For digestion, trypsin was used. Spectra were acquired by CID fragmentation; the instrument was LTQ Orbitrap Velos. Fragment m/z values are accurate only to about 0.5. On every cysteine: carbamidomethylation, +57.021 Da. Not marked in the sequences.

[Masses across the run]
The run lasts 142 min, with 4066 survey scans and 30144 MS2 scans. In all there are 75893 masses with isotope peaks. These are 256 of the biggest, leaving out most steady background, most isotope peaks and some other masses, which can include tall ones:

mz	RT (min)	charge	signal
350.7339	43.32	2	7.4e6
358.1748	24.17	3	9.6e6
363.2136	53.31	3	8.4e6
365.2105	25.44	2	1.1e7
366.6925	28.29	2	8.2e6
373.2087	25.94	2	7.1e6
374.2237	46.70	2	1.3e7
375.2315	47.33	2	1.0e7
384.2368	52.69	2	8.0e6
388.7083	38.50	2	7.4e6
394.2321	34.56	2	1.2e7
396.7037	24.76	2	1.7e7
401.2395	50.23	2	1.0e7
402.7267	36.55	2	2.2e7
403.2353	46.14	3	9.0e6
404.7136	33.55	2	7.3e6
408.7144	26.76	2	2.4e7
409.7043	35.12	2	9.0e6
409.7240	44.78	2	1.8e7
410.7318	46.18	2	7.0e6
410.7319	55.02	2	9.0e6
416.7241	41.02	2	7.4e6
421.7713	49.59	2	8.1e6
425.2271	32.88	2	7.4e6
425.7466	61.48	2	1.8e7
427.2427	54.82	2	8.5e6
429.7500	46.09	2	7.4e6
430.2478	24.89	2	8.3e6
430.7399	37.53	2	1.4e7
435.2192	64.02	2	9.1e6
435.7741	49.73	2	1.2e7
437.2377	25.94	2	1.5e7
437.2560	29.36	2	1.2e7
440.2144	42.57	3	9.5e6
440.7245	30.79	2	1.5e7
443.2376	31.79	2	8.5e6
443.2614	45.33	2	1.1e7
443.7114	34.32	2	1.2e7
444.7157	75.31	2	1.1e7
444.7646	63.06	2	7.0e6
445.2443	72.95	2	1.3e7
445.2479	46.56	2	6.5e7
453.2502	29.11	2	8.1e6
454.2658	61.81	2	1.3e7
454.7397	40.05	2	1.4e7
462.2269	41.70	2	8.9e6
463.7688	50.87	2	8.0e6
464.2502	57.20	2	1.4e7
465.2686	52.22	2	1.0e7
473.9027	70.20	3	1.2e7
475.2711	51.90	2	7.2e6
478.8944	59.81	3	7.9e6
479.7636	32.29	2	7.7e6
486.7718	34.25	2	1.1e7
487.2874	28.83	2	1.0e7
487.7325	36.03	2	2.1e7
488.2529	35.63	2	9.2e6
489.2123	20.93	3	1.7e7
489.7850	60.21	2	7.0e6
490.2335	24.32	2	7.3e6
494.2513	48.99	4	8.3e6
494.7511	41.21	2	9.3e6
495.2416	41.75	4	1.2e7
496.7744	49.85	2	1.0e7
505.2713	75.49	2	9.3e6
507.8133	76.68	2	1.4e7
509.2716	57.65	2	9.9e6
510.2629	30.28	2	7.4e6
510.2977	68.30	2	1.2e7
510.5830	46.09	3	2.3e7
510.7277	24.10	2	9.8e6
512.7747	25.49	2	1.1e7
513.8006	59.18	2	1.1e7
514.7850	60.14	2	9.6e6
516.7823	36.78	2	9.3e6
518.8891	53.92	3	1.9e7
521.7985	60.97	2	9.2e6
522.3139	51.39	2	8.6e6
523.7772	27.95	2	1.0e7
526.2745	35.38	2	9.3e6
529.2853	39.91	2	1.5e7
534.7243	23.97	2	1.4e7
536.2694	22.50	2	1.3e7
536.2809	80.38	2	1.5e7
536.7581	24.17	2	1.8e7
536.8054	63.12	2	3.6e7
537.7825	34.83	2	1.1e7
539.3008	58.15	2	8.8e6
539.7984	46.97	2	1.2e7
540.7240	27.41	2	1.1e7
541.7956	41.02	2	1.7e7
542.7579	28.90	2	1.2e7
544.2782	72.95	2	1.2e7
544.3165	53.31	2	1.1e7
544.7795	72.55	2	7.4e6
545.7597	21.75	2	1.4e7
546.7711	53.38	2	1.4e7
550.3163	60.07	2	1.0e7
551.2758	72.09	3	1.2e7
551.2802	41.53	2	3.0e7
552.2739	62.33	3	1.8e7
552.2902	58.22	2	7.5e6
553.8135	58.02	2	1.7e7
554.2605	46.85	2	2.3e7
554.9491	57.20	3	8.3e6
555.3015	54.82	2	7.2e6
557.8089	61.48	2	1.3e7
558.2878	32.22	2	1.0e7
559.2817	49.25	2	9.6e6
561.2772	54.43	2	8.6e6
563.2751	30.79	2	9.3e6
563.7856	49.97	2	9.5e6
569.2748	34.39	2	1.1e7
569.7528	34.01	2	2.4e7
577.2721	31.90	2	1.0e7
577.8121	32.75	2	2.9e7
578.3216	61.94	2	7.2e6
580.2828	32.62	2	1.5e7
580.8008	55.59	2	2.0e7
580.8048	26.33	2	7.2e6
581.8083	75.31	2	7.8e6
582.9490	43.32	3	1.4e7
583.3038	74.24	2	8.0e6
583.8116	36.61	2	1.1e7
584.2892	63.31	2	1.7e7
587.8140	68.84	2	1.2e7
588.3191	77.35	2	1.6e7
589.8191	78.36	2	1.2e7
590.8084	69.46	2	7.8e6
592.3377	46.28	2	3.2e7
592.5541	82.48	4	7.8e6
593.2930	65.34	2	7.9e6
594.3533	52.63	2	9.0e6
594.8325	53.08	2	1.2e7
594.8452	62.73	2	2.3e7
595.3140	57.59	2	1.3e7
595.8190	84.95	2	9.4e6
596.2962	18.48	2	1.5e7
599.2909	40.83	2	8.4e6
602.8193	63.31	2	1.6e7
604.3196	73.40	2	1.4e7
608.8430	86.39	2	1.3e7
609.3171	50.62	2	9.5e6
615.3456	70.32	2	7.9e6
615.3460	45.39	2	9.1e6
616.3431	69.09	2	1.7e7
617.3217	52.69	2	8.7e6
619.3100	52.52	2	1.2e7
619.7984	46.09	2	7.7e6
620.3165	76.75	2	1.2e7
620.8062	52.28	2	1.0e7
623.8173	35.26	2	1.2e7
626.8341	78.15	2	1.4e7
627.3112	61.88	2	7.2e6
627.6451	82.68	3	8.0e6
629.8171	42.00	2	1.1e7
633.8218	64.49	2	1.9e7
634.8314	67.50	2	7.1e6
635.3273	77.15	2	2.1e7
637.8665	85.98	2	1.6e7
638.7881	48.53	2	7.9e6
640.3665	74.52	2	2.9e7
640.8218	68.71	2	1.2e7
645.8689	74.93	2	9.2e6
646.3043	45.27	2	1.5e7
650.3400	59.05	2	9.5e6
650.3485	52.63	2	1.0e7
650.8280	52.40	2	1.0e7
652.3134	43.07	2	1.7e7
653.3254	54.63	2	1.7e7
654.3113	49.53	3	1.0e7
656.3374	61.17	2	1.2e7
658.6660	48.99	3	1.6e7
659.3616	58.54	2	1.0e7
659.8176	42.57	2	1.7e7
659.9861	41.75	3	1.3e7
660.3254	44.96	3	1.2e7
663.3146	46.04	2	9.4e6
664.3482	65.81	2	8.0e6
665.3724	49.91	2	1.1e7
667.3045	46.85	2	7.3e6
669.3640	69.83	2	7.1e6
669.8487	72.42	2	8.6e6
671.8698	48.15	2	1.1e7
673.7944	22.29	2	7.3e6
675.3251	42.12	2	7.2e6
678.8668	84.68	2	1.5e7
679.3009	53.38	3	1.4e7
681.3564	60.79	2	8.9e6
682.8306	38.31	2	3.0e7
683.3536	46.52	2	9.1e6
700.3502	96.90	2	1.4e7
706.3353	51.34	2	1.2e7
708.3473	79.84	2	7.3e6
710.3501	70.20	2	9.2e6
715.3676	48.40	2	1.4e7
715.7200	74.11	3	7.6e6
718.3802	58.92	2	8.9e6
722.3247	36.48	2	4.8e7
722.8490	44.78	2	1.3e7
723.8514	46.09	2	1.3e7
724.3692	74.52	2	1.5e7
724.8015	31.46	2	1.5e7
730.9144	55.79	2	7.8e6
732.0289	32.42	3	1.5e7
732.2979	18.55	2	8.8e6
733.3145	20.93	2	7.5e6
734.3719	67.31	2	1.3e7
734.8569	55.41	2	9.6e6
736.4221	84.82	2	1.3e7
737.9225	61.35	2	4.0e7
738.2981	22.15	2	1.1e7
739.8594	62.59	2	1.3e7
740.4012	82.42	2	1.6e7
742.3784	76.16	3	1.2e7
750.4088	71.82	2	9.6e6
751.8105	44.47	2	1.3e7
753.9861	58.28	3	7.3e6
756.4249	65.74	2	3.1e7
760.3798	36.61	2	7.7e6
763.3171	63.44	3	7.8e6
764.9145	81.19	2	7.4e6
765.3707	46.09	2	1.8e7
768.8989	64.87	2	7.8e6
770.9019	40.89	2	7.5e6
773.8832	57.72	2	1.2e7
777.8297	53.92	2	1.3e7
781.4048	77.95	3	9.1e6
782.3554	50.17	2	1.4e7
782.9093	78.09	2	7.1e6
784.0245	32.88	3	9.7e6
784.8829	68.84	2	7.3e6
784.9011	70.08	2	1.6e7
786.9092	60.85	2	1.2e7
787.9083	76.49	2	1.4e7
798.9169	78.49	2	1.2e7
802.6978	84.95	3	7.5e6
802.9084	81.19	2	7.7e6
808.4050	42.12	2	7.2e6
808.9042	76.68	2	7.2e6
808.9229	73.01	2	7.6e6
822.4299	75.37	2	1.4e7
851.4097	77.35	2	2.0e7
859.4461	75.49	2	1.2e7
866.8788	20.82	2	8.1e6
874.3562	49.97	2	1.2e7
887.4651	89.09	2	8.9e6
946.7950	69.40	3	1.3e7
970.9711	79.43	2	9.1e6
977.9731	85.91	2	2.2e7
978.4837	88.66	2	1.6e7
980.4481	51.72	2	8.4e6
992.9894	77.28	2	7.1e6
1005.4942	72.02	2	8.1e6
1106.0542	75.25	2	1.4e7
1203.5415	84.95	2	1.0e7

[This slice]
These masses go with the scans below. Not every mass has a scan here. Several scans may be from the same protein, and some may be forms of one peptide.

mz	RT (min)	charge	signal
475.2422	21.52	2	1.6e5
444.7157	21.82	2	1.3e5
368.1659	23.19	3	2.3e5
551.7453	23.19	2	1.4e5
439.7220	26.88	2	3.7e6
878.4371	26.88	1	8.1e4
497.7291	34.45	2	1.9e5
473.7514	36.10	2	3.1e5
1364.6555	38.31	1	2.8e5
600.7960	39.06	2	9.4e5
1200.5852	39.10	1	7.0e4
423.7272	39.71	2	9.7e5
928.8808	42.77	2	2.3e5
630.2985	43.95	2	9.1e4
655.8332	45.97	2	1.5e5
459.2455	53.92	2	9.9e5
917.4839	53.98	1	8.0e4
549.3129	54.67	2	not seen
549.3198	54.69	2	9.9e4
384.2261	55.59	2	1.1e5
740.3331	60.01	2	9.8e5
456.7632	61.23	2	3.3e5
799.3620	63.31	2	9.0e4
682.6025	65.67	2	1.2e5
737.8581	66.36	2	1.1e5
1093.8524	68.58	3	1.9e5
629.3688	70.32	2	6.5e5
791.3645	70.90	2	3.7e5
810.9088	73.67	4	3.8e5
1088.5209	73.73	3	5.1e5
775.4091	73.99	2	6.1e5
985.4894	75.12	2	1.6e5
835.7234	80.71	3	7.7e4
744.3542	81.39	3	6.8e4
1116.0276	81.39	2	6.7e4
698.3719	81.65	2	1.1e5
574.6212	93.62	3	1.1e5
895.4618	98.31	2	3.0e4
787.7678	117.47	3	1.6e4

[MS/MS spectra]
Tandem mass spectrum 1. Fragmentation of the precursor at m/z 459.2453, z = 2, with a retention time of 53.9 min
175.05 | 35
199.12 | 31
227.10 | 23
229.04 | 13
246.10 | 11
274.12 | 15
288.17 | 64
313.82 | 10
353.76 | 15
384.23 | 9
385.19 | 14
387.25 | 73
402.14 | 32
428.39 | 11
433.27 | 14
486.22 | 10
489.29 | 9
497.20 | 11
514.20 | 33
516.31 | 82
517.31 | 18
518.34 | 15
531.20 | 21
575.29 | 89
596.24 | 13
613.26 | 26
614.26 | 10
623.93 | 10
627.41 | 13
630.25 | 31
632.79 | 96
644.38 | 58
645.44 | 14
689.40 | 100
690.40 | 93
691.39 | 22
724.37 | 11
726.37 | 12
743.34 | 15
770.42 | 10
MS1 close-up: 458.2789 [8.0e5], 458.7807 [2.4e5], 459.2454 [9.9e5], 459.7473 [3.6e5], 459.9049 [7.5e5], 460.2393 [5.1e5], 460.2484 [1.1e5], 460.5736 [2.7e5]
Matches: {"CLLENIR": "good"}
Marked peaks:
516.31: b4
387.25: b3
288.17: y2
644.38: y5
175.05: y1
402.14: y3
630.25: b5
613.26: b5-NH3
531.20: y4
517.31: b4+i
274.12: b2
743.34: b6
385.19: y3-NH3
645.44: y5+i
726.37: b6-NH3
246.10: a2
614.26: b5-NH3+i
384.23: y3-H2O

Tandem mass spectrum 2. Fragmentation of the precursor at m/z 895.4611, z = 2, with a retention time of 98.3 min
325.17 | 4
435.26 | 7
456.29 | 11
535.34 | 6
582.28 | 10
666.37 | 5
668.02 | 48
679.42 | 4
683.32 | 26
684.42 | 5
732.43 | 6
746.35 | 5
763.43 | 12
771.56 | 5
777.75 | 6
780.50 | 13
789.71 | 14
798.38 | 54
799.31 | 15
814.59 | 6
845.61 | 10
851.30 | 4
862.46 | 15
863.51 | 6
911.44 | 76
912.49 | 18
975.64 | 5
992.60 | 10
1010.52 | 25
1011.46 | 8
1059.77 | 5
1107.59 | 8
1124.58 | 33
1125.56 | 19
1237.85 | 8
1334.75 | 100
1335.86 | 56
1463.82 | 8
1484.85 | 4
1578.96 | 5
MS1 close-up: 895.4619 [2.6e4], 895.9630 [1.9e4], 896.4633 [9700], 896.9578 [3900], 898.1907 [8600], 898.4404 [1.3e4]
Matches: {"VLNEPINVIDTFEMR": "firm"}
Marked peaks:
1334.75: y11
911.44: y7
1335.86: y11+i
798.38: y6
668.02: y11(2+)
1124.58: y9
683.32: y5
1010.52: y8
1125.56: y9+i
912.49: y7+i
862.46: b8-NH3
799.31: y6+i
789.71: y13(2+)
780.50: b7
763.43: b7-NH3
456.29: b4
582.28: y4
992.60: b9
1237.85: y10
1463.82: y12
1011.46: y8+i
435.26: y3
863.51: b8-NH3+i
535.34: b5-H2O
732.43: y12(2+)
975.64: b9-NH3
684.42: y5+i
1484.85: b13

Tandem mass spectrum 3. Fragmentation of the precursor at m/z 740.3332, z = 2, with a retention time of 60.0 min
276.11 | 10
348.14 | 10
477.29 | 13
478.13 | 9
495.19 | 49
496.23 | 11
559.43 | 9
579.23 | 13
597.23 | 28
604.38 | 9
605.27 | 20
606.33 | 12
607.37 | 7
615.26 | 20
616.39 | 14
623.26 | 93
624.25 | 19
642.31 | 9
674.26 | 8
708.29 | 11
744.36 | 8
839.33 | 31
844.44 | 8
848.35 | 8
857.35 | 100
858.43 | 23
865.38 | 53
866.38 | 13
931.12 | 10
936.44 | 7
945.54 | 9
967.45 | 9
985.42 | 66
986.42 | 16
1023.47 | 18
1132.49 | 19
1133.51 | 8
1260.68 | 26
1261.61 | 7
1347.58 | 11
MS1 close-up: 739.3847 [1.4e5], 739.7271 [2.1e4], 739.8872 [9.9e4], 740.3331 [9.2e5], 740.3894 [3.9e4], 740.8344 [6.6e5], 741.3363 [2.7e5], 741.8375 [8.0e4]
Matches: {"LAYM(ox)FGSAM(ox)QSKN": "good"}
Marked peaks:
857.35: b8
623.26: y5
985.42: y9
495.19: b4
839.33: b8-H2O
858.43: b8+i
605.27: y5-H2O
1132.49: y10 or b10
477.29: b4-H2O
1347.58: b12
496.23: b4+i
348.14: y3 or b3
967.45: y9-H2O
642.31: b5
674.26: b12(2+)

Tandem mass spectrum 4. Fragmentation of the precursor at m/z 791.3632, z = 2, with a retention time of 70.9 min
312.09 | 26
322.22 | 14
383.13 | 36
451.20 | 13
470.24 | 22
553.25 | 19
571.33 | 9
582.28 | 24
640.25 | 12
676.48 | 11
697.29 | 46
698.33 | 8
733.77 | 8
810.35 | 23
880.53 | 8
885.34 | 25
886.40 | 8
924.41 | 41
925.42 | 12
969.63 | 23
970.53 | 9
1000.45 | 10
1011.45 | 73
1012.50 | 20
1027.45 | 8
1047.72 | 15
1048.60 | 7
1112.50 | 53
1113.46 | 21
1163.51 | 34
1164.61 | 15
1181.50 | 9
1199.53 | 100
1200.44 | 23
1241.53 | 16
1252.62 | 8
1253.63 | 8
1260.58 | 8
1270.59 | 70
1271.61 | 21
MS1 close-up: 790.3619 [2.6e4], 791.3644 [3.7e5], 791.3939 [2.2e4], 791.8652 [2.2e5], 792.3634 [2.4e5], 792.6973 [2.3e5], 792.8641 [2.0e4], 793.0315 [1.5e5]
Matches: {"DPVASTSNLDMEFR": "firm"}
Marked peaks:
1199.53: y10
1011.45: y8
1270.59: y11
1112.50: y9
697.29: y5
924.41: y7
383.13: b4
312.09: b3
885.34: b9
582.28: y4
810.35: y6
1200.44: y10+i
470.24: b5
1271.61: y11+i
1012.50: y8+i
553.25: b6-H2O
322.22: y2
451.20: y3
925.42: y7+i
640.25: b7-H2O
676.48: y12-H2O(2+)
1000.45: b10
1181.50: y10-H2O
571.33: b6
698.33: y5+i
733.77: y13(2+)
1252.62: y11-H2O
1260.58: b12
886.40: b9+i

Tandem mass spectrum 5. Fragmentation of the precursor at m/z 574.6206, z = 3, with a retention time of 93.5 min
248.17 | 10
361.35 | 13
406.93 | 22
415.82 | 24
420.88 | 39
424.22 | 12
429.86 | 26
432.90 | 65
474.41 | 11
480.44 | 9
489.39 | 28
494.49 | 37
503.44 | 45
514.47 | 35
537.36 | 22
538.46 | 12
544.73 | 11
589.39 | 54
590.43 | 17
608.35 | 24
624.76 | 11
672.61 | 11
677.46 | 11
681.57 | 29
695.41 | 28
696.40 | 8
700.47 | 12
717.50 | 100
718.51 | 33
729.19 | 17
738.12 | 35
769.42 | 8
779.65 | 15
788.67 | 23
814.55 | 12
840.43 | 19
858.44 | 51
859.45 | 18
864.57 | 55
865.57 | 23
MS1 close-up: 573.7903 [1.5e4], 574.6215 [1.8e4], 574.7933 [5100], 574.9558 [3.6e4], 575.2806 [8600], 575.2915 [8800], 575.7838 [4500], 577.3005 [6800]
Matches: unassigned

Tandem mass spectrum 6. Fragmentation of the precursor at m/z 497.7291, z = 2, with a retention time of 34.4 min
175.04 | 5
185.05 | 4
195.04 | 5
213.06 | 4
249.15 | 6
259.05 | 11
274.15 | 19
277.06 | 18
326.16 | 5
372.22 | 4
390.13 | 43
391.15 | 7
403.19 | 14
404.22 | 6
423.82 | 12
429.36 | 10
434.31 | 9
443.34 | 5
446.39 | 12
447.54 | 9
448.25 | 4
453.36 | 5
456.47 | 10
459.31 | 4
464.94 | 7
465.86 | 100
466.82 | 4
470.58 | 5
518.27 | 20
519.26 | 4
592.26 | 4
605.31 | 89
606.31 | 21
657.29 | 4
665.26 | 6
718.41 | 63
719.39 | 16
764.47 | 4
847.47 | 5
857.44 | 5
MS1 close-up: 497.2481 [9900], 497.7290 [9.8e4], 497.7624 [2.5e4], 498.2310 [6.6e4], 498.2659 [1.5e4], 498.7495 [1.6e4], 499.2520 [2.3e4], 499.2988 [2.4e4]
Matches: {"M(ox)ELSDEVR": "firm"}
Marked peaks:
605.31: y5
718.41: y6
390.13: b3
606.31: y5+i
518.27: y4
274.15: y2
277.06: b2
719.39: y6+i
403.19: y3
259.05: b2-H2O
391.15: b3+i
249.15: a2
847.47: y7
175.04: y1
372.22: b3-H2O
519.26: y4+i
459.31: b4-H2O
592.26: b5

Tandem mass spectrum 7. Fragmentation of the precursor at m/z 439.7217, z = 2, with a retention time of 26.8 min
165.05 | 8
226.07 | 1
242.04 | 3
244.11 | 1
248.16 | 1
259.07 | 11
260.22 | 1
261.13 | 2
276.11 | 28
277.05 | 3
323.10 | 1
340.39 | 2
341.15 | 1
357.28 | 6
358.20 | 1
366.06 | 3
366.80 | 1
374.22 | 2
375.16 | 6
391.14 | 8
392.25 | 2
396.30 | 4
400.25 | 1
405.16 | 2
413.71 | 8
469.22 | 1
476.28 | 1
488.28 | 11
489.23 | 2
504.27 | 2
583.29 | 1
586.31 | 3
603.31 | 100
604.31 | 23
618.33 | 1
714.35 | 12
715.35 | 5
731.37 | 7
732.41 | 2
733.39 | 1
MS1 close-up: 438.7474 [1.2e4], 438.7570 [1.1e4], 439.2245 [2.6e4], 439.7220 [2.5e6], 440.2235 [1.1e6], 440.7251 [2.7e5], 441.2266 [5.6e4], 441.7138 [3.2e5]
Matches: {"FQDLNNK": "good"}
Marked peaks:
603.31: y5
276.11: b2
604.31: y5+i
714.35: b6-H2O or y6-NH3
259.07: b2-NH3
488.28: y4
391.14: b3
731.37: y6
375.16: y3
586.31: y5-NH3
504.27: b4
261.13: y2
392.25: b3+i
489.23: y4+i
618.33: b5

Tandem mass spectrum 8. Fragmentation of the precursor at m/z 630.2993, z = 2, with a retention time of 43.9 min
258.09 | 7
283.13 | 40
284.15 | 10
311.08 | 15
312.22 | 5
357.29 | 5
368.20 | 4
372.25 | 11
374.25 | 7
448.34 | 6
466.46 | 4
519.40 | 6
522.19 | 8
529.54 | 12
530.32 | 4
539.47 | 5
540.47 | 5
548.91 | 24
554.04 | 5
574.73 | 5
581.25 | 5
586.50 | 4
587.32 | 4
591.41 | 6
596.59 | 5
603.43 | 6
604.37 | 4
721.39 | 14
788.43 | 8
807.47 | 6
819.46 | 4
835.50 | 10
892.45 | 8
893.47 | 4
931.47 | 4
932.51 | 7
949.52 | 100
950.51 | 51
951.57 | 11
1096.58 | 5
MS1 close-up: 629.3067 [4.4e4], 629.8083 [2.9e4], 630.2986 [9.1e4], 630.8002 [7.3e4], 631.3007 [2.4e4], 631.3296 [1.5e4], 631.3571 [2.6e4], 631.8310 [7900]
Matches: {"YFGGNSDASTIK": "firm"}
Marked peaks:
949.52: y10
950.51: y10+i
283.13: a2
548.91: y11(2+)
311.08: b2
721.39: y7
835.50: y8
892.45: y9
522.19: b5-NH3
932.51: y10-NH3
519.40: y5
448.34: y4
893.47: y9+i
368.20: b3
931.47: y10-H2O

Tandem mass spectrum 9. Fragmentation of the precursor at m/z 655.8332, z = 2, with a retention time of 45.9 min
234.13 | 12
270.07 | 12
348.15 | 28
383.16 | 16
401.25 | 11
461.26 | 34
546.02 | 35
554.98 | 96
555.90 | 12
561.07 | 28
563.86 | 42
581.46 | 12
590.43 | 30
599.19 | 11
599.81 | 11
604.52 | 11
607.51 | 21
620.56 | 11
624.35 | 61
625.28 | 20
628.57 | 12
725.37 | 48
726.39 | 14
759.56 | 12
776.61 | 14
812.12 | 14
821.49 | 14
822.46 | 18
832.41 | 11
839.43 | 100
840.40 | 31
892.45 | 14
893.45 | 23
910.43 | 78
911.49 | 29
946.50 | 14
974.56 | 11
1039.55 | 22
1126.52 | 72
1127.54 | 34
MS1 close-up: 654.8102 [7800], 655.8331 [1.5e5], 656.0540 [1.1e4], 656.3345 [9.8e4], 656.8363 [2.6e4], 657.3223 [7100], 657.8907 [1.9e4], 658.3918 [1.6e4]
Matches: {"LASEANTYLNSK": "firm"}
Marked peaks:
839.43: y7
910.43: y8
1126.52: y10
624.35: y5
725.37: y6
563.86: y10(2+)
1127.54: y10+i
461.26: y4
840.40: y7+i
590.43: y11-H2O(2+)
911.49: y8+i
348.15: y3
893.45: y8-NH3
1039.55: y9
625.28: y5+i
822.46: y7-NH3 or a8
383.16: b4-H2O
821.49: y7-H2O
726.39: y6+i
892.45: y8-H2O
946.50: b9-NH3
234.13: y2
599.19: y11(2+)
401.25: b4
832.41: b8-H2O

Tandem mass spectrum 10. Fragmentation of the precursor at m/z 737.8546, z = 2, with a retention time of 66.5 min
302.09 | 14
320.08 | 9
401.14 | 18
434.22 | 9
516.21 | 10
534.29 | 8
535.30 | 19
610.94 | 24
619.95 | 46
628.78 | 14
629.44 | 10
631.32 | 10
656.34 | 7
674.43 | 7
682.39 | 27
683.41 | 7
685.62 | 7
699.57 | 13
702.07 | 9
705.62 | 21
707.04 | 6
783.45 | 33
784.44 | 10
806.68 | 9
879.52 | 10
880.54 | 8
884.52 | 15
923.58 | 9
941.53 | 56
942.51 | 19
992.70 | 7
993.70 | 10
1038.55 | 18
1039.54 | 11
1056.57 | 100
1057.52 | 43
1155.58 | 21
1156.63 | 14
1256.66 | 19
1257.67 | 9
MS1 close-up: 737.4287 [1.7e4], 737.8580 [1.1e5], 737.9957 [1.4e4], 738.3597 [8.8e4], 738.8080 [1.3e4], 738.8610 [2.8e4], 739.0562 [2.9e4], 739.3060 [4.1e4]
Matches: {"SMTVDGTTFTSSIK": "firm"}
Marked peaks:
1056.57: y10
941.53: y9
619.95: y12-H2O(2+)
1057.52: y10+i
783.45: y7
682.39: y6
1155.58: y11
1256.66: y12
942.51: y9+i
535.30: y5
1038.55: y10-H2O
401.14: b4-H2O
884.52: y8
302.09: b3-H2O
1156.63: y11+i
628.78: y12(2+)
784.44: y7+i
516.21: b5-H2O
320.08: b3
434.22: y4
923.58: y9-H2O
1257.67: y12+i
534.29: b5
683.41: y6+i
685.62: y13-H2O(2+)
674.43: b7-H2O

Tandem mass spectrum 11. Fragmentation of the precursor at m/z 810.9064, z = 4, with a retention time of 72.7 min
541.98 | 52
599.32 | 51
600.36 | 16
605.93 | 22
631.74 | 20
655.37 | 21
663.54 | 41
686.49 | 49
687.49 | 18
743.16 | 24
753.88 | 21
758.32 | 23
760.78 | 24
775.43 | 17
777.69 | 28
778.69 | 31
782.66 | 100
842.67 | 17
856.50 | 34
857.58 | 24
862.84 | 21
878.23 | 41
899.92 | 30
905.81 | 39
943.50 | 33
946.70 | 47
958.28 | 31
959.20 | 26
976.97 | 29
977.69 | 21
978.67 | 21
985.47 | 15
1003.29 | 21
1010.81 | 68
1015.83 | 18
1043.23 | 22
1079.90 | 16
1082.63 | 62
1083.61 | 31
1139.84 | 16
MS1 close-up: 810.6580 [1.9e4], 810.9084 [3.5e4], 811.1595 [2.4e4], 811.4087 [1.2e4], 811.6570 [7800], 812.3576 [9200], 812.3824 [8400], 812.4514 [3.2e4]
Matches: {"LPTTLELGHCIIHAEN(deam)DDKPEGLSPNVNR": "tentative", "LPTTLELGHCIIHAENDDKPEGLSPNVNR isolated at M+1": "speculative"}
Either deamidation, or the instrument picked a heavier isotope.
Marked peaks (best match):
1082.63: y10
541.98: y10(2+)
599.32: y5
686.49: y6
878.23: y16(2+)
856.50: y8
778.69: y14(2+)
1083.61: y10+i
958.28: b17(2+)
857.58: y8+i
760.78: y20(3+)
605.93: y11(2+)
655.37: b6
687.49: y6+i
600.36: y5+i
985.47: y9

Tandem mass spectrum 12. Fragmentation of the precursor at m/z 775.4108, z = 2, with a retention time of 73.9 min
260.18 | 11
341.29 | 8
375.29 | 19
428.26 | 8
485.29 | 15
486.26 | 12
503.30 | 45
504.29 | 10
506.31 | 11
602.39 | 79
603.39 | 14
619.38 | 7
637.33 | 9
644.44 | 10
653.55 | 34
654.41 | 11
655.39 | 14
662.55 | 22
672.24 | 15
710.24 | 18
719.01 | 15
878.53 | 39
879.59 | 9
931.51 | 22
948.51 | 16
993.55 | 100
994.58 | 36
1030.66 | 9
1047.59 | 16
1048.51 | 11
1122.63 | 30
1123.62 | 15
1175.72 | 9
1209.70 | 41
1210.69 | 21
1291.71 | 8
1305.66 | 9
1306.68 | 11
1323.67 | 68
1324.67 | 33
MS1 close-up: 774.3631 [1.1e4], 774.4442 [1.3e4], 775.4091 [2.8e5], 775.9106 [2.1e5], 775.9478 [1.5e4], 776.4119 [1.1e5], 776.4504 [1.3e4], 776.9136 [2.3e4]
Matches: {"ILNSEDLYVQDLK": "firm"}
Marked peaks:
993.55: y8
602.39: y5
1323.67: y11
503.30: y4
1209.70: y10
878.53: y7
994.58: y8+i
653.55: y11-H2O(2+)
1324.67: y11+i
1122.63: y9
662.55: y11(2+)
931.51: b8-NH3
1210.69: y10+i
375.29: y3
1047.59: b9
948.51: b8
1123.62: y9+i
672.24: b6
719.01: y12(2+)
485.29: y4-H2O
655.39: b6-NH3
603.39: y5+i
1306.68: y11-NH3
260.18: y2
1048.51: b9+i
504.29: y4+i
1305.66: y11-H2O
879.59: y7+i
1175.72: b10
341.29: b3
428.26: b4

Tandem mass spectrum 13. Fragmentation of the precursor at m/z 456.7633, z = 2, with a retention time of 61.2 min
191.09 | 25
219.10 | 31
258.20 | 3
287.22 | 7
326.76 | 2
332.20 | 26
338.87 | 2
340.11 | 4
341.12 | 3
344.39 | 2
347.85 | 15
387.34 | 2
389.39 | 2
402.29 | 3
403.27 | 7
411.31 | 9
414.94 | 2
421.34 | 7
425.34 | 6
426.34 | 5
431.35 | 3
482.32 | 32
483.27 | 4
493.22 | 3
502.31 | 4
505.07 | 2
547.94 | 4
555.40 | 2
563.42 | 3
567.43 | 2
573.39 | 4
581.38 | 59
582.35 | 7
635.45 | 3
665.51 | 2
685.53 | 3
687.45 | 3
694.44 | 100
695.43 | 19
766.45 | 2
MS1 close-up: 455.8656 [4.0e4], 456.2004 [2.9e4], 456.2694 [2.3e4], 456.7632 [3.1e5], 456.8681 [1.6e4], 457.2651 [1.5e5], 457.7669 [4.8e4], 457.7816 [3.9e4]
Matches: {"AFLVAYTK": "firm"}
Marked peaks:
694.44: y6
581.38: y5
482.32: y4
219.10: b2
332.20: b3
191.09: a2
695.43: y6+i
347.85: y6(2+)
411.31: y3
582.35: y5+i
403.27: a4
421.34: y7(2+)
483.27: y4+i
502.31: b5
431.35: b4
563.42: y5-H2O
766.45: b7

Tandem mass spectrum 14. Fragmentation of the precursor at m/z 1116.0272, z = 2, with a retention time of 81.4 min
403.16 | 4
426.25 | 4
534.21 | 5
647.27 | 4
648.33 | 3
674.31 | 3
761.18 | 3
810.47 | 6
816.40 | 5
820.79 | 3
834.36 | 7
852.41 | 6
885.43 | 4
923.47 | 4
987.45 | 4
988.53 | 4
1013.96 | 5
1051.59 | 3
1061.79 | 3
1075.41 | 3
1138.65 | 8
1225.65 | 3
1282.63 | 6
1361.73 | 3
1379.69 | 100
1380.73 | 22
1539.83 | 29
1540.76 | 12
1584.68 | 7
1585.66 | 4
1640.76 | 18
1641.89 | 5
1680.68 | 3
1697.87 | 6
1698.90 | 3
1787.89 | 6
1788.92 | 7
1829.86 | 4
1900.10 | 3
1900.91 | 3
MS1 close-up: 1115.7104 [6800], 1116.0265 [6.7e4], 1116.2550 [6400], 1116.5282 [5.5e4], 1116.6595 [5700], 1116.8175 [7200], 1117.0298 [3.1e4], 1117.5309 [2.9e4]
Matches: {"SVDAAFTCPGSSQLYIMAGQK": "firm"}
Marked peaks:
1379.69: y13
1539.83: y14
1380.73: y13+i
1640.76: y15
1540.76: y14+i
1138.65: y10
1584.68: b15
1788.92: y16+i
834.36: b8-H2O
810.47: y7
1282.63: y12
852.41: b8
1787.89: y16
1697.87: b16
534.21: y5
1641.89: y15+i
1013.96: y19-H2O(2+)
1585.66: b15+i
923.47: y8
426.25: b5-H2O
988.53: b10-H2O
647.27: y6
403.16: y4
885.43: y16-H2O(2+)
1225.65: y11
1051.59: y9
1698.90: b16+i
1075.41: b11-H2O
1680.68: b16-NH3
674.31: b7-H2O
1361.73: y13-H2O
1900.91: b18+i
820.79: y15(2+)
1900.10: b18

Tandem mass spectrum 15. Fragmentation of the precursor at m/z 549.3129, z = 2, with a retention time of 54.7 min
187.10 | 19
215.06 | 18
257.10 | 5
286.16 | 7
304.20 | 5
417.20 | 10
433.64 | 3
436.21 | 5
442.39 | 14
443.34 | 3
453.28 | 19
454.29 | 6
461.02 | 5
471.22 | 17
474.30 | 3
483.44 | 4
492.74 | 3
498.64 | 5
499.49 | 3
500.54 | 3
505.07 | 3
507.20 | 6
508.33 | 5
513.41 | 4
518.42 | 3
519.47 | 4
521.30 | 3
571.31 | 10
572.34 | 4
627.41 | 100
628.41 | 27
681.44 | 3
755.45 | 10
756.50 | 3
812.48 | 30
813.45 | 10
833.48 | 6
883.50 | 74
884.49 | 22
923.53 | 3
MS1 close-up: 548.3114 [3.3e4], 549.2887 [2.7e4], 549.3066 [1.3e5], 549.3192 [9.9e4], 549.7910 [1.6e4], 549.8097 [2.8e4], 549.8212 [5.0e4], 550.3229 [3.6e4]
Matches: {"TLAGQPLLER": "good"}
Marked peaks:
627.41: y5
883.50: y8
812.48: y7
628.41: y5+i
884.49: y8+i
187.10: a2
453.28: b5-H2O
215.06: b2
471.22: b5
442.39: y8(2+)
417.20: y3
813.45: y7+i
755.45: y6
304.20: y2
756.50: y6+i
681.44: b7
923.53: b9

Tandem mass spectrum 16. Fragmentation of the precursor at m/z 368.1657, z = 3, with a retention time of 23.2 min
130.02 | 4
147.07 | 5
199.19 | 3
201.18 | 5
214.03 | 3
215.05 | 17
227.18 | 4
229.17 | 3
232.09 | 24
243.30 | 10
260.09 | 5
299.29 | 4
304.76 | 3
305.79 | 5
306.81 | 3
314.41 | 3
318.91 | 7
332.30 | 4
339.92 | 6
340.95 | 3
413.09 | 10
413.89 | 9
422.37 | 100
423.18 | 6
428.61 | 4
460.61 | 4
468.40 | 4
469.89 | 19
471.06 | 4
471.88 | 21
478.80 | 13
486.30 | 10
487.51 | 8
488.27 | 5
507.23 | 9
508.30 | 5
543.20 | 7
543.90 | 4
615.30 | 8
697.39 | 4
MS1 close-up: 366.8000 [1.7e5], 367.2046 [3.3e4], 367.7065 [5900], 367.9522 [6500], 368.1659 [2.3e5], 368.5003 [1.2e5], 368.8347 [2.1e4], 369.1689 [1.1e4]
Matches: {"CVDLEHSDK": "firm"}
Marked peaks:
422.37: y7(2+)
232.09: a2
471.88: y8(2+)
469.89: b8-H2O(2+)
478.80: b8(2+)
486.30: y4
615.30: y5
147.07: y1
260.09: b2

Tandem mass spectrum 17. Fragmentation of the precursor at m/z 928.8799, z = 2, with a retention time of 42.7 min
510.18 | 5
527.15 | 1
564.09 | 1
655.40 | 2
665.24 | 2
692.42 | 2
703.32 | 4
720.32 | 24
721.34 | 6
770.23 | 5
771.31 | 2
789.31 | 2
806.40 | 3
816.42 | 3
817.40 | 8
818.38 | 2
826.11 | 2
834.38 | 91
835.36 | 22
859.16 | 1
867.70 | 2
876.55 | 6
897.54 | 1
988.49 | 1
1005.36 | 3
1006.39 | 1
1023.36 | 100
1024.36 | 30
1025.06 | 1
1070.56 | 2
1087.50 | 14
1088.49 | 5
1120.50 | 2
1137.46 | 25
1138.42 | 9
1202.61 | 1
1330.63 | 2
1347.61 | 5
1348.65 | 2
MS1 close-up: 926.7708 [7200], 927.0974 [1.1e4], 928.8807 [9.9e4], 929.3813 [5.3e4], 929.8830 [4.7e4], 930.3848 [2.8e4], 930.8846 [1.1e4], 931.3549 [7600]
Matches: {"HEENPINPGVDQCCTS": "firm"}
Marked peaks:
1023.36: y9
834.38: b7
1024.36: y9+i
1137.46: y10
720.32: b6
835.36: b7+i
1087.50: b10
1138.42: y10+i
817.40: b7-NH3
876.55: b15(2+)
721.34: b6+i
1347.61: y12
770.23: y6
510.18: b4
1088.49: b10+i
703.32: b6-NH3
806.40: a7
1005.36: y9-H2O
816.42: b7-H2O
1348.65: y12+i
1070.56: b10-NH3
692.42: a6
1330.63: b12
818.38: b7-NH3+i
771.31: y6+i
527.15: y4
988.49: b9
1202.61: b11

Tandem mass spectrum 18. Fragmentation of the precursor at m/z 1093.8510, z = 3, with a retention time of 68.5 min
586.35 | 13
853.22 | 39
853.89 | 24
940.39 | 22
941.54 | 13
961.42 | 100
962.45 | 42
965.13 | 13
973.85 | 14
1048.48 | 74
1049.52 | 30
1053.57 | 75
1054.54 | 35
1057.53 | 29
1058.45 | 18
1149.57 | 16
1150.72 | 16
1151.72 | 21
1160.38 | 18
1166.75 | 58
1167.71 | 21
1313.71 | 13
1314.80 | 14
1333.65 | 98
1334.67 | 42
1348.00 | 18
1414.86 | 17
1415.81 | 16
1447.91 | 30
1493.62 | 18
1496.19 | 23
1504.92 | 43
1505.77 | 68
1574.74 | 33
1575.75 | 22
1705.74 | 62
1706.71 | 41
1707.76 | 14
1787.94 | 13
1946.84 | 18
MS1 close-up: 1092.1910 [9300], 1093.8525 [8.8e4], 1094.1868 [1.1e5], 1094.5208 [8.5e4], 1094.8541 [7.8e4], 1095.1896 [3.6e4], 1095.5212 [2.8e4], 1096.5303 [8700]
Matches: {"TLRPVSQSAIIM(ox)TCPDCPSTSPYDLSNPR": "firm"}
Marked peaks:
961.42: y8
1333.65: y12
1053.57: b10
1048.48: y9
1705.74: y15
1166.75: b11
1504.92: b27(2+)
1334.67: y12+i
962.45: y8+i
1706.71: y15+i
853.22: y15(2+)
1054.54: b10+i
1574.74: b14
1049.52: y9+i
1447.91: b26(2+)
1057.53: y18(2+)
940.39: b9
1575.75: b14+i
1167.71: b11+i
1493.62: y13
1946.84: b17
1160.38: b21(2+)
1348.00: b24(2+) or y24-H2O(2+)
1414.86: b13
1149.57: y10
1415.81: b13+i
973.85: b17(2+)
941.54: b9+i
586.35: y5
1313.71: b12 or y23(2+)
965.13: b17-H2O(2+)

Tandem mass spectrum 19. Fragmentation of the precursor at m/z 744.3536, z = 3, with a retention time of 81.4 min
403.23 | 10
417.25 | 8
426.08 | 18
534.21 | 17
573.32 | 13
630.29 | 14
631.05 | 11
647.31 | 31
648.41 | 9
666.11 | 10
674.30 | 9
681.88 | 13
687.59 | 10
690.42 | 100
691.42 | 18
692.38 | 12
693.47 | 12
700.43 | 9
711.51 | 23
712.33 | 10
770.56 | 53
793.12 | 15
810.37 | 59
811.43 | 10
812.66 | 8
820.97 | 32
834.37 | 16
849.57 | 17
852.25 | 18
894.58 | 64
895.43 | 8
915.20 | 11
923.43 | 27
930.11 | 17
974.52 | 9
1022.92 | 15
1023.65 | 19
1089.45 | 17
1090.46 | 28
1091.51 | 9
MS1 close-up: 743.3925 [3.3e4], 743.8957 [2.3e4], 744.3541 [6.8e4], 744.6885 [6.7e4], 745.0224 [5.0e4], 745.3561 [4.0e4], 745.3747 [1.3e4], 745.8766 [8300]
Same neutral mass as scan 14, at another charge and at about the same time. Shared peaks include that scan's b8, y4, y5, y6, y7, y8 and y15(2+).
Matches: {"SVDAAFTCPGSSQLYIMAGQK": "firm"}
Marked peaks:
690.42: y13(2+)
894.58: y16(2+)
810.37: y7
770.56: y14(2+)
820.97: y15(2+)
647.31: y6
923.43: y8
711.51: b14(2+)
852.25: b8
849.57: b16(2+)
930.11: y17(2+)
534.21: y5
834.37: b8-H2O
793.12: b15(2+)
1022.92: y19(2+)
630.29: y6-NH3
915.20: b17(2+)
403.23: y4
811.43: y7+i
674.30: b7-H2O
648.41: y6+i

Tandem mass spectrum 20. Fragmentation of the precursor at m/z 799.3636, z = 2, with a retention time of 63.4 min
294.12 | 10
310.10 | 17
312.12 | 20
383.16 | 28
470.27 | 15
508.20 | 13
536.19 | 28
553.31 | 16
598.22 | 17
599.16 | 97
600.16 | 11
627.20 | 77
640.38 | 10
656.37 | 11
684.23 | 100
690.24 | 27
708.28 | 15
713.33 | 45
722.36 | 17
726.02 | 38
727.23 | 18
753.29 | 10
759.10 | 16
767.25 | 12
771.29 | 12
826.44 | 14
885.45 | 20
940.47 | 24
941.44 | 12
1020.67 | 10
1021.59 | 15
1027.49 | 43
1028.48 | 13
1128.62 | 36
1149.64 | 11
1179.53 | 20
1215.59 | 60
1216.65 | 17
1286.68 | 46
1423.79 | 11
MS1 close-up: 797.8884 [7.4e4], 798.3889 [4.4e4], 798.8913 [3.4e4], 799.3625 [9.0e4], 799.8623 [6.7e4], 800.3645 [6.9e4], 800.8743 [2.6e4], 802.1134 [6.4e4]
Relative to scan 4, this peptide measures about 16.00 Da heavier. Shared peaks include scan 4's b3, b4, b5 and b9. Moved by the same mass: that scan's y4 to 598.22, y5 to 713.33, y6 to 826.44, y7 to 940.47, y8 to 1027.49.
Matches: {"DPVASTSNLDM(ox)EFR": "firm"}
Marked peaks:
1215.59: y10
1286.68: y11
713.33: y5
1027.49: y8
1128.62: y9
383.16: b4
940.47: y7
885.45: b9
312.12: b3
598.22: y4
1216.65: y10+i
553.31: b6-H2O
470.27: b5
826.44: y6
1028.48: y8+i
941.44: y7+i
294.12: b3-H2O
640.38: b7-H2O

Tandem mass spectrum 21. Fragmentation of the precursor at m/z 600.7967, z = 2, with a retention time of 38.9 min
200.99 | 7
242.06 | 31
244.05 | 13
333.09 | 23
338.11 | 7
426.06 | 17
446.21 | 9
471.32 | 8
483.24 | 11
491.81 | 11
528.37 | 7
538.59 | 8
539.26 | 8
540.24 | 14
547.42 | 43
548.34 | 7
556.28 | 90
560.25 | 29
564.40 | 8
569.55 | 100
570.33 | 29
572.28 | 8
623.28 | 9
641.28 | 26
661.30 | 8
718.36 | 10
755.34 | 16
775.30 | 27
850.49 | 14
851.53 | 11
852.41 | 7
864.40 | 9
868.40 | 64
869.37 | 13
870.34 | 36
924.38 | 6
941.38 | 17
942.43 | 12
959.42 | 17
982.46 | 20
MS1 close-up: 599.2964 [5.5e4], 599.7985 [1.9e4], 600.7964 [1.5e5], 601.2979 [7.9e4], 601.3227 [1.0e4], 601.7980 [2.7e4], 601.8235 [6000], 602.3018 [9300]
Matches: {"IQPSGGTNINEA": "firm"}
Marked peaks:
868.40: b9
242.06: b2
560.25: y5
775.30: y8
641.28: b7
333.09: y3
982.46: b10
941.38: y10-H2O
959.42: y10
426.06: b4
755.34: b8
540.24: b6
850.49: b9-H2O
869.37: b9+i
942.43: y10-H2O+i
483.24: b5
718.36: y7
623.28: b7-H2O
446.21: y4
661.30: y6
200.99: y2-H2O

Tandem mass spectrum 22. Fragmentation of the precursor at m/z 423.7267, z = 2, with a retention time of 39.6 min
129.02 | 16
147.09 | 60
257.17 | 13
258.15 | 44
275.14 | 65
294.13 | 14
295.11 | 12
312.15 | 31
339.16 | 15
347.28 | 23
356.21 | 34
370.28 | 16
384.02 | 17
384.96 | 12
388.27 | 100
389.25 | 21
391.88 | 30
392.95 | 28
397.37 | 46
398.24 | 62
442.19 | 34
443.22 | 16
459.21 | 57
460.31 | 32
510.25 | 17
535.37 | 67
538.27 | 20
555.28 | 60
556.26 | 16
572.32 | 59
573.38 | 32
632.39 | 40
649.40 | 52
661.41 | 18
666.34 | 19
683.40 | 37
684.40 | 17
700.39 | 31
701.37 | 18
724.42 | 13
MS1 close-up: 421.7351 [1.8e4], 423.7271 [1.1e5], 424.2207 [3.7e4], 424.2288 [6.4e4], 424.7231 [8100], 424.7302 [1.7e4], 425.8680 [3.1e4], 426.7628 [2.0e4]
Matches: {"ASNWLQK": "tentative"}
Marked peaks:
388.27: y3
275.14: y2
147.09: y1
572.32: b5
459.21: b4
700.39: b6
389.25: y3+i
701.37: b6+i
370.28: y3-H2O
129.02: y1-H2O
257.17: y2-H2O

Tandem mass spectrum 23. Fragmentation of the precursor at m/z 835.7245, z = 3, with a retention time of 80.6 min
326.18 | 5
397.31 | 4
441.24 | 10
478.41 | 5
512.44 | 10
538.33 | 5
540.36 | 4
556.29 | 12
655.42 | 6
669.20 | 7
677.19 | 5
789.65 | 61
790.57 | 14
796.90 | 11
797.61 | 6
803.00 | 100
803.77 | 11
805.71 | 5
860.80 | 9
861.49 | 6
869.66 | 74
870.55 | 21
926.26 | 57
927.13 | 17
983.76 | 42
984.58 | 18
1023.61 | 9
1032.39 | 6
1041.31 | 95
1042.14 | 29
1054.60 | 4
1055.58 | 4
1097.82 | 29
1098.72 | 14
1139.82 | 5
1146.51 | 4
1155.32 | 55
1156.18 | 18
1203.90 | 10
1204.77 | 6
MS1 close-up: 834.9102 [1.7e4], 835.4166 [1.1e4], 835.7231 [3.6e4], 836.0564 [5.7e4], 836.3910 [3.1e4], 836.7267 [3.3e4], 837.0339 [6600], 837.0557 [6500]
Matches: {"VPDIDDICPENVDISETDFRR": "firm"}
Marked peaks:
803.00: y20(3+)
1041.31: y17(2+)
869.66: y14(2+)
789.65: y13(2+)
926.26: y15(2+)
1155.32: y19(2+)
983.76: y16(2+)
1097.82: y18(2+)
796.90: y20-H2O(3+)
512.44: y8(2+)
1203.90: y20(2+)
860.80: y14-H2O(2+) or y14-NH3(2+)
1023.61: y8
655.42: b6
478.41: y3
677.19: y5-NH3
397.31: a4
540.36: b5

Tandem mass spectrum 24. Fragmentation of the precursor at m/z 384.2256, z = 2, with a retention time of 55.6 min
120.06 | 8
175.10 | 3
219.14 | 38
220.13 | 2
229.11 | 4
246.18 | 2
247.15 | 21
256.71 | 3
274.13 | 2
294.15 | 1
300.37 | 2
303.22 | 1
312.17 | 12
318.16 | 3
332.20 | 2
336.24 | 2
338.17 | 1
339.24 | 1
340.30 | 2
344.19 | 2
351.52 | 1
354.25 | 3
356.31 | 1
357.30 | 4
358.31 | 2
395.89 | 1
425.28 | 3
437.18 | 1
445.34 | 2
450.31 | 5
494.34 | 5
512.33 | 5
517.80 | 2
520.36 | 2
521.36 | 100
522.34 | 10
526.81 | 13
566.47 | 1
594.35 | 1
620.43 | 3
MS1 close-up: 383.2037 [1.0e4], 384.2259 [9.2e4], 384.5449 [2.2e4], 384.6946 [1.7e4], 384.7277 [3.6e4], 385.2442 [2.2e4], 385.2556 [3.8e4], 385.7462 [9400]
Matches: {"FVAFVGK": "good"}
Marked peaks:
521.36: y5
219.14: a2
247.15: b2
522.34: y5+i
450.31: y4
229.11: b2-H2O
620.43: y6
318.16: b3

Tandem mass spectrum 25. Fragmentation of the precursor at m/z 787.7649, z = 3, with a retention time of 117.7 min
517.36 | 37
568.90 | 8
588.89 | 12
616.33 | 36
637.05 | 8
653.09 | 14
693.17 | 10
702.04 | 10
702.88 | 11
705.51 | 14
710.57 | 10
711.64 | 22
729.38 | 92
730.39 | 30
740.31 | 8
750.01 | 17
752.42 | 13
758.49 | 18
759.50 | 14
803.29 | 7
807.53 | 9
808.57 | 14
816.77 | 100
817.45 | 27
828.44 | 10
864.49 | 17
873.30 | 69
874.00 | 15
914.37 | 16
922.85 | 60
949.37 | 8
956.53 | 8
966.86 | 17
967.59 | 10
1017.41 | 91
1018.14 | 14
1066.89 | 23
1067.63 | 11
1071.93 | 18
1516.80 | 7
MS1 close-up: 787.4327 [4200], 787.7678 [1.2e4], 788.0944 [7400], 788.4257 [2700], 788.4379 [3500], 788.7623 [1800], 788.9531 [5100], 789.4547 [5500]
Matches: {"DIVTNNGVIHLIDQVLVPDSAK isolated at M+1": "tentative", "DIVTNN(deam)GVIHLIDQVLVPDSAK": "speculative", "DIVTN(deam)NGVIHLIDQVLVPDSAK": "speculative"}
Marked peaks (best match):
816.77: b15(2+)
729.38: y7
1017.41: y19(2+)
873.30: b16(2+)
922.85: b17(2+)
517.36: y5
616.33: y6
730.39: y7+i
1066.89: y20(2+)
711.64: y20(3+)
1071.93: b20(2+) or y10
966.86: y18(2+)
588.89: b11(2+)
702.88: b13(2+)
828.44: y8
807.53: b15-H2O(2+)
956.53: y9
568.90: y16(3+)

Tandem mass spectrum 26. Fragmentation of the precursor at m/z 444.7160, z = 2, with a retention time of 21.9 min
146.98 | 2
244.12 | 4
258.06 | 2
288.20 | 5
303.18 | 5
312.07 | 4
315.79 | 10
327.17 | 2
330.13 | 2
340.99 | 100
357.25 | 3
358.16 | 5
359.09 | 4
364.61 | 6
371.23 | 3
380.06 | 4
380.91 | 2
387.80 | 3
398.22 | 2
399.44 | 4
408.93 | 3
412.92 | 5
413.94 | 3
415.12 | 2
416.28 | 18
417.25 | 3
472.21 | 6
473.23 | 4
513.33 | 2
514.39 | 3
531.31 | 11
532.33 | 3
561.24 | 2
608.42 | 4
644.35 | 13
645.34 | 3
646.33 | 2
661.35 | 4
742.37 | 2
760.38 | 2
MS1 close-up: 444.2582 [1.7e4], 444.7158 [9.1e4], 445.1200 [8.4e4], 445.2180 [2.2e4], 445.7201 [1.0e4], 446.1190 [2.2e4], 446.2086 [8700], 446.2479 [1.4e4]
Matches: {"ENNNNRK": "good"}
Marked peaks:
340.99: b3-NH3
531.31: y4
472.21: b4
358.16: b3
303.18: y2
244.12: b2
532.33: y4+i
417.25: y3
330.13: a3
513.33: y4-H2O

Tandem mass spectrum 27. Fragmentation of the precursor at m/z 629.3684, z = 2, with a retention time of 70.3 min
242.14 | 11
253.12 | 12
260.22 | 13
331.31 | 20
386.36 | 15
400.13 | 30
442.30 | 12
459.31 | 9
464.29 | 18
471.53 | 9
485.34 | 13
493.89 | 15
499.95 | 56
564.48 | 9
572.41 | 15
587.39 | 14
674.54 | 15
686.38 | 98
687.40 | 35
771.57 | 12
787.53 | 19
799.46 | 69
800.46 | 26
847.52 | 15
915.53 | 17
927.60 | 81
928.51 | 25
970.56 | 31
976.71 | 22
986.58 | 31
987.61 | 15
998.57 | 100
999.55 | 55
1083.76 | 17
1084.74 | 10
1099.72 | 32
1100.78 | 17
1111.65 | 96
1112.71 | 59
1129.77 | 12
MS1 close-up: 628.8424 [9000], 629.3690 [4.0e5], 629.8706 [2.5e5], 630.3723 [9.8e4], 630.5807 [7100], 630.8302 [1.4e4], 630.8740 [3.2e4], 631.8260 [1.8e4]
Matches: {"KLTQKSDGKPR": "fair"}
Marked peaks:
686.38: b6
687.40: b6+i
986.58: b9
400.13: y3
787.53: y7
1083.76: b10
915.53: y8
572.41: y5
493.89: b9(2+)
987.61: b9+i
1129.77: y10
242.14: b2
1084.74: b10+i
471.53: b4

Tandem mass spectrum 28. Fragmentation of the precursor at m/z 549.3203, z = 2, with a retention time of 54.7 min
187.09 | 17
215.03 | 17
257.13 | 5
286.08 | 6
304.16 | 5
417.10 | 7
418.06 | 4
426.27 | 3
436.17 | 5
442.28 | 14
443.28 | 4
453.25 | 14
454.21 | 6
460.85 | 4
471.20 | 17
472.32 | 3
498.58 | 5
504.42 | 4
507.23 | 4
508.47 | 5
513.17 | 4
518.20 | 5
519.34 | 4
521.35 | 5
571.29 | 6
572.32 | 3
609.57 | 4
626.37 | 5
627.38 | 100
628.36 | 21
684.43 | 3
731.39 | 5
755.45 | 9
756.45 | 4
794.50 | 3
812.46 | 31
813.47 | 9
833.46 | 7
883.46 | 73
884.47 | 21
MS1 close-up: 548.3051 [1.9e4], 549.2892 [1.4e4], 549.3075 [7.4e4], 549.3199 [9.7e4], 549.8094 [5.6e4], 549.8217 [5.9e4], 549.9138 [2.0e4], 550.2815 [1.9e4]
Same precursor as scan 15 and at about the same time. Shared peaks include that scan's b5, y2, y3, y5, y6, y7, y8 and y8(2+).
Matches: {"TLAGQPLLER": "firm"}
Marked peaks:
627.38: y5
883.46: y8
812.46: y7
884.47: y8+i
628.36: y5+i
215.03: b2
471.20: b5
187.09: a2
442.28: y8(2+)
453.25: b5-H2O
755.45: y6
813.47: y7+i
417.10: y3
304.16: y2
756.45: y6+i
513.17: y4-NH3
472.32: b5+i

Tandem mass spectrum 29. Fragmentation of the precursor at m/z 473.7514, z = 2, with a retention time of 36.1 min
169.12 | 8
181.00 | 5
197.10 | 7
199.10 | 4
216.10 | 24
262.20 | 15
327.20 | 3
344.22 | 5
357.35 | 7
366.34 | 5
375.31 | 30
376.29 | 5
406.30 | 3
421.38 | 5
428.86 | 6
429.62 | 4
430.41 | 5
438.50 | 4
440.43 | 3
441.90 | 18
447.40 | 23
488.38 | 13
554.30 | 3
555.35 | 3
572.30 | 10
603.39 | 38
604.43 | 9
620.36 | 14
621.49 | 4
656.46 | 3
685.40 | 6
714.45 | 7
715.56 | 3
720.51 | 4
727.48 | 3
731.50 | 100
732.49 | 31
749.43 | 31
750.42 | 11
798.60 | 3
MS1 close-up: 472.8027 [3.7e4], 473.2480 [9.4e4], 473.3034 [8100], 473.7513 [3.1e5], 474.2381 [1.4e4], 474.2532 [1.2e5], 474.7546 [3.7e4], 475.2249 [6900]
Matches: {"SQQDILSR": "firm"}
Marked peaks:
731.50: y6
603.39: y5
732.49: y6+i
375.31: y3
216.10: b2
262.20: y2
488.38: y4
572.30: b5
604.43: y5+i
714.45: y6-NH3
685.40: b6
430.41: y7(2+)
344.22: b3
366.34: y6(2+)
376.29: y3+i
199.10: b2-NH3
555.35: b5-NH3
327.20: b3-NH3
554.30: b5-H2O
715.56: y6-NH3+i

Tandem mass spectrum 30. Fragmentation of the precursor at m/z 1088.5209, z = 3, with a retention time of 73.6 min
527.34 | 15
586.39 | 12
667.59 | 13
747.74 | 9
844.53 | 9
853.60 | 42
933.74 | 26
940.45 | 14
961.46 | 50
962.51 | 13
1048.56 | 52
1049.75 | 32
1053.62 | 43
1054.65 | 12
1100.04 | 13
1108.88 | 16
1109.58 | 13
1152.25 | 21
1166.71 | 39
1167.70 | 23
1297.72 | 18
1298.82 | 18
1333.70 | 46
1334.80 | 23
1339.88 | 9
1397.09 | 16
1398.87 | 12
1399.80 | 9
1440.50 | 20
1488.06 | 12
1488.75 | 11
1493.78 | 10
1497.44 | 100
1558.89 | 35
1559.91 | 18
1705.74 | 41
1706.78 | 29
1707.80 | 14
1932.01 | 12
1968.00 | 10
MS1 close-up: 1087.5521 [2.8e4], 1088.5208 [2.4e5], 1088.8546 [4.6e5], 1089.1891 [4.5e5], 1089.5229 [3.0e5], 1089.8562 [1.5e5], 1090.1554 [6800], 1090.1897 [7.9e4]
Against scan 18, the neutral mass is about 15.99 Da lighter. Shared peaks include that scan's b11, y5, y8, y9, y12, y13, y15 and y15(2+). Shifted by that mass, divided by the ion's charge: that scan's b14 to 1558.89, b21(2+) to 1152.25.
Matches: {"TLRPVSQSAIIMTCPDCPSTSPYDLSNPR": "good"}
Marked peaks:
1048.56: y9
961.46: y8
1333.70: y12
1053.62: b10
853.60: y15(2+)
1705.74: y15
1166.71: b11
1558.89: b14
1706.78: y15+i
933.74: y16(2+)
1334.80: y12+i
1167.70: b11+i
1152.25: b21(2+)
1559.91: b14+i
1297.72: b12
1298.82: b12+i
1108.88: b20(2+)
527.34: b10(2+)
940.45: b9
962.51: y8+i
667.59: y12(2+)
1398.87: b13 or y25(2+)
586.39: y5
1054.65: b10+i
1493.78: y13
1339.88: b24(2+)
844.53: y15-H2O(2+)

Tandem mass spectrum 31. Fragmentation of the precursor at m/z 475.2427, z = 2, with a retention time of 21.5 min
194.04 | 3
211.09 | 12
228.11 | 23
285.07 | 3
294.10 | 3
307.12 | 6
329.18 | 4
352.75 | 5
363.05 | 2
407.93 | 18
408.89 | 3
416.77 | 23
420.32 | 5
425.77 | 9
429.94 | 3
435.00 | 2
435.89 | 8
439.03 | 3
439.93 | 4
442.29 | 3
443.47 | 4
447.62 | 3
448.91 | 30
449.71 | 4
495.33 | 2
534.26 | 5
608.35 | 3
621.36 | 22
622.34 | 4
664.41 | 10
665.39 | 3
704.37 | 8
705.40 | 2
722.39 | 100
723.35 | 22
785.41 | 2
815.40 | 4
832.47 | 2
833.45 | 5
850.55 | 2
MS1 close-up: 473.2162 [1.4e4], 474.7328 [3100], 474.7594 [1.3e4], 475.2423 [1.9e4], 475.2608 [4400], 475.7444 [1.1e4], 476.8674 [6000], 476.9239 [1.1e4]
Matches: {"VQTSNLCK": "firm"}
Marked peaks:
722.39: y6
416.77: y7-H2O(2+)
228.11: b2
723.35: y6+i
621.36: y5
211.09: b2-NH3
425.77: y7(2+)
704.37: y6-H2O
307.12: y2
534.26: y4
833.45: y7-NH3
420.32: y3
329.18: b3
622.34: y5+i
785.41: b7-H2O
832.47: y7-H2O
850.55: y7

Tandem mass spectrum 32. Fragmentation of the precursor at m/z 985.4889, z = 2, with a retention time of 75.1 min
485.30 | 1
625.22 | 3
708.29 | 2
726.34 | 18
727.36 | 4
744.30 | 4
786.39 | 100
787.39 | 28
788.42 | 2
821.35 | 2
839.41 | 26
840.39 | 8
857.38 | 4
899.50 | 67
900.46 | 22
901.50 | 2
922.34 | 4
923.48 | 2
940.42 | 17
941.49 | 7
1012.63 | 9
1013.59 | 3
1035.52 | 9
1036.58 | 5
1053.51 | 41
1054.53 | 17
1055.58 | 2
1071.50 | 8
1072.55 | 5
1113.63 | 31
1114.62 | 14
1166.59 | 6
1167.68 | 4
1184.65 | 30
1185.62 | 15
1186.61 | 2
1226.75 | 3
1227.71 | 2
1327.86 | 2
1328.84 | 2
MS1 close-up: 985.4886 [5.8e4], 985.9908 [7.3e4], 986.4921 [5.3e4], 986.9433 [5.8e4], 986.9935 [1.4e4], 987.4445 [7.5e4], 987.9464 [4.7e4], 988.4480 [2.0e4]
Matches: unassigned

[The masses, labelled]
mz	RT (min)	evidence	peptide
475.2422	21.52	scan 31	VQTSNLCK
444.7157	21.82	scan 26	ENNNNRK
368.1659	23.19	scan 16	CVDLEHSDK
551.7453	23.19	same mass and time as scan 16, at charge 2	CVDLEHSDK
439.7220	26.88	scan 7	FQDLNNK
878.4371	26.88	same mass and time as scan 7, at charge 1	FQDLNNK
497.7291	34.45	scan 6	M(ox)ELSDEVR
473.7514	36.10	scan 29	SQQDILSR
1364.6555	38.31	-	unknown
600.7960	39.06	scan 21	IQPSGGTNINEA
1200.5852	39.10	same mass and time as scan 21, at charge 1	IQPSGGTNINEA
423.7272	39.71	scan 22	ASNWLQK (uncertain)
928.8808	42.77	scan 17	HEENPINPGVDQCCTS
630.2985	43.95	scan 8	YFGGNSDASTIK
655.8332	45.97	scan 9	LASEANTYLNSK
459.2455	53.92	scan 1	CLLENIR
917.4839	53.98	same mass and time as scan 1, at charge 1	CLLENIR
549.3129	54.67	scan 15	TLAGQPLLER
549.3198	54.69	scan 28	TLAGQPLLER
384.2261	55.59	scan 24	FVAFVGK
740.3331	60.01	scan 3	LAYM(ox)FGSAM(ox)QSKN
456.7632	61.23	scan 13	AFLVAYTK
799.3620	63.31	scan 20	DPVASTSNLDM(ox)EFR
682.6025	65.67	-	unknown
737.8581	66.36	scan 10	SMTVDGTTFTSSIK
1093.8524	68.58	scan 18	TLRPVSQSAIIM(ox)TCPDCPSTSPYDLSNPR
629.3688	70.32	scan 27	KLTQKSDGKPR (uncertain)
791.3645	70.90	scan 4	DPVASTSNLDMEFR
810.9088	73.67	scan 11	LPTTLELGHCIIHAEN(deam)DDKPEGLSPNVNR (uncertain)
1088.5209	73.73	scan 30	TLRPVSQSAIIMTCPDCPSTSPYDLSNPR
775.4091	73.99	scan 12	ILNSEDLYVQDLK
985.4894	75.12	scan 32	unknown
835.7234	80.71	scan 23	VPDIDDICPENVDISETDFRR
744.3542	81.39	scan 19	SVDAAFTCPGSSQLYIMAGQK
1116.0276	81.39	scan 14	SVDAAFTCPGSSQLYIMAGQK
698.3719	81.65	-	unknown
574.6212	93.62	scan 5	unknown
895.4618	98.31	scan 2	VLNEPINVIDTFEMR
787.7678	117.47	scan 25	DIVTNNGVIHLIDQVLVPDSAK isolated at M+1 (modification uncertain)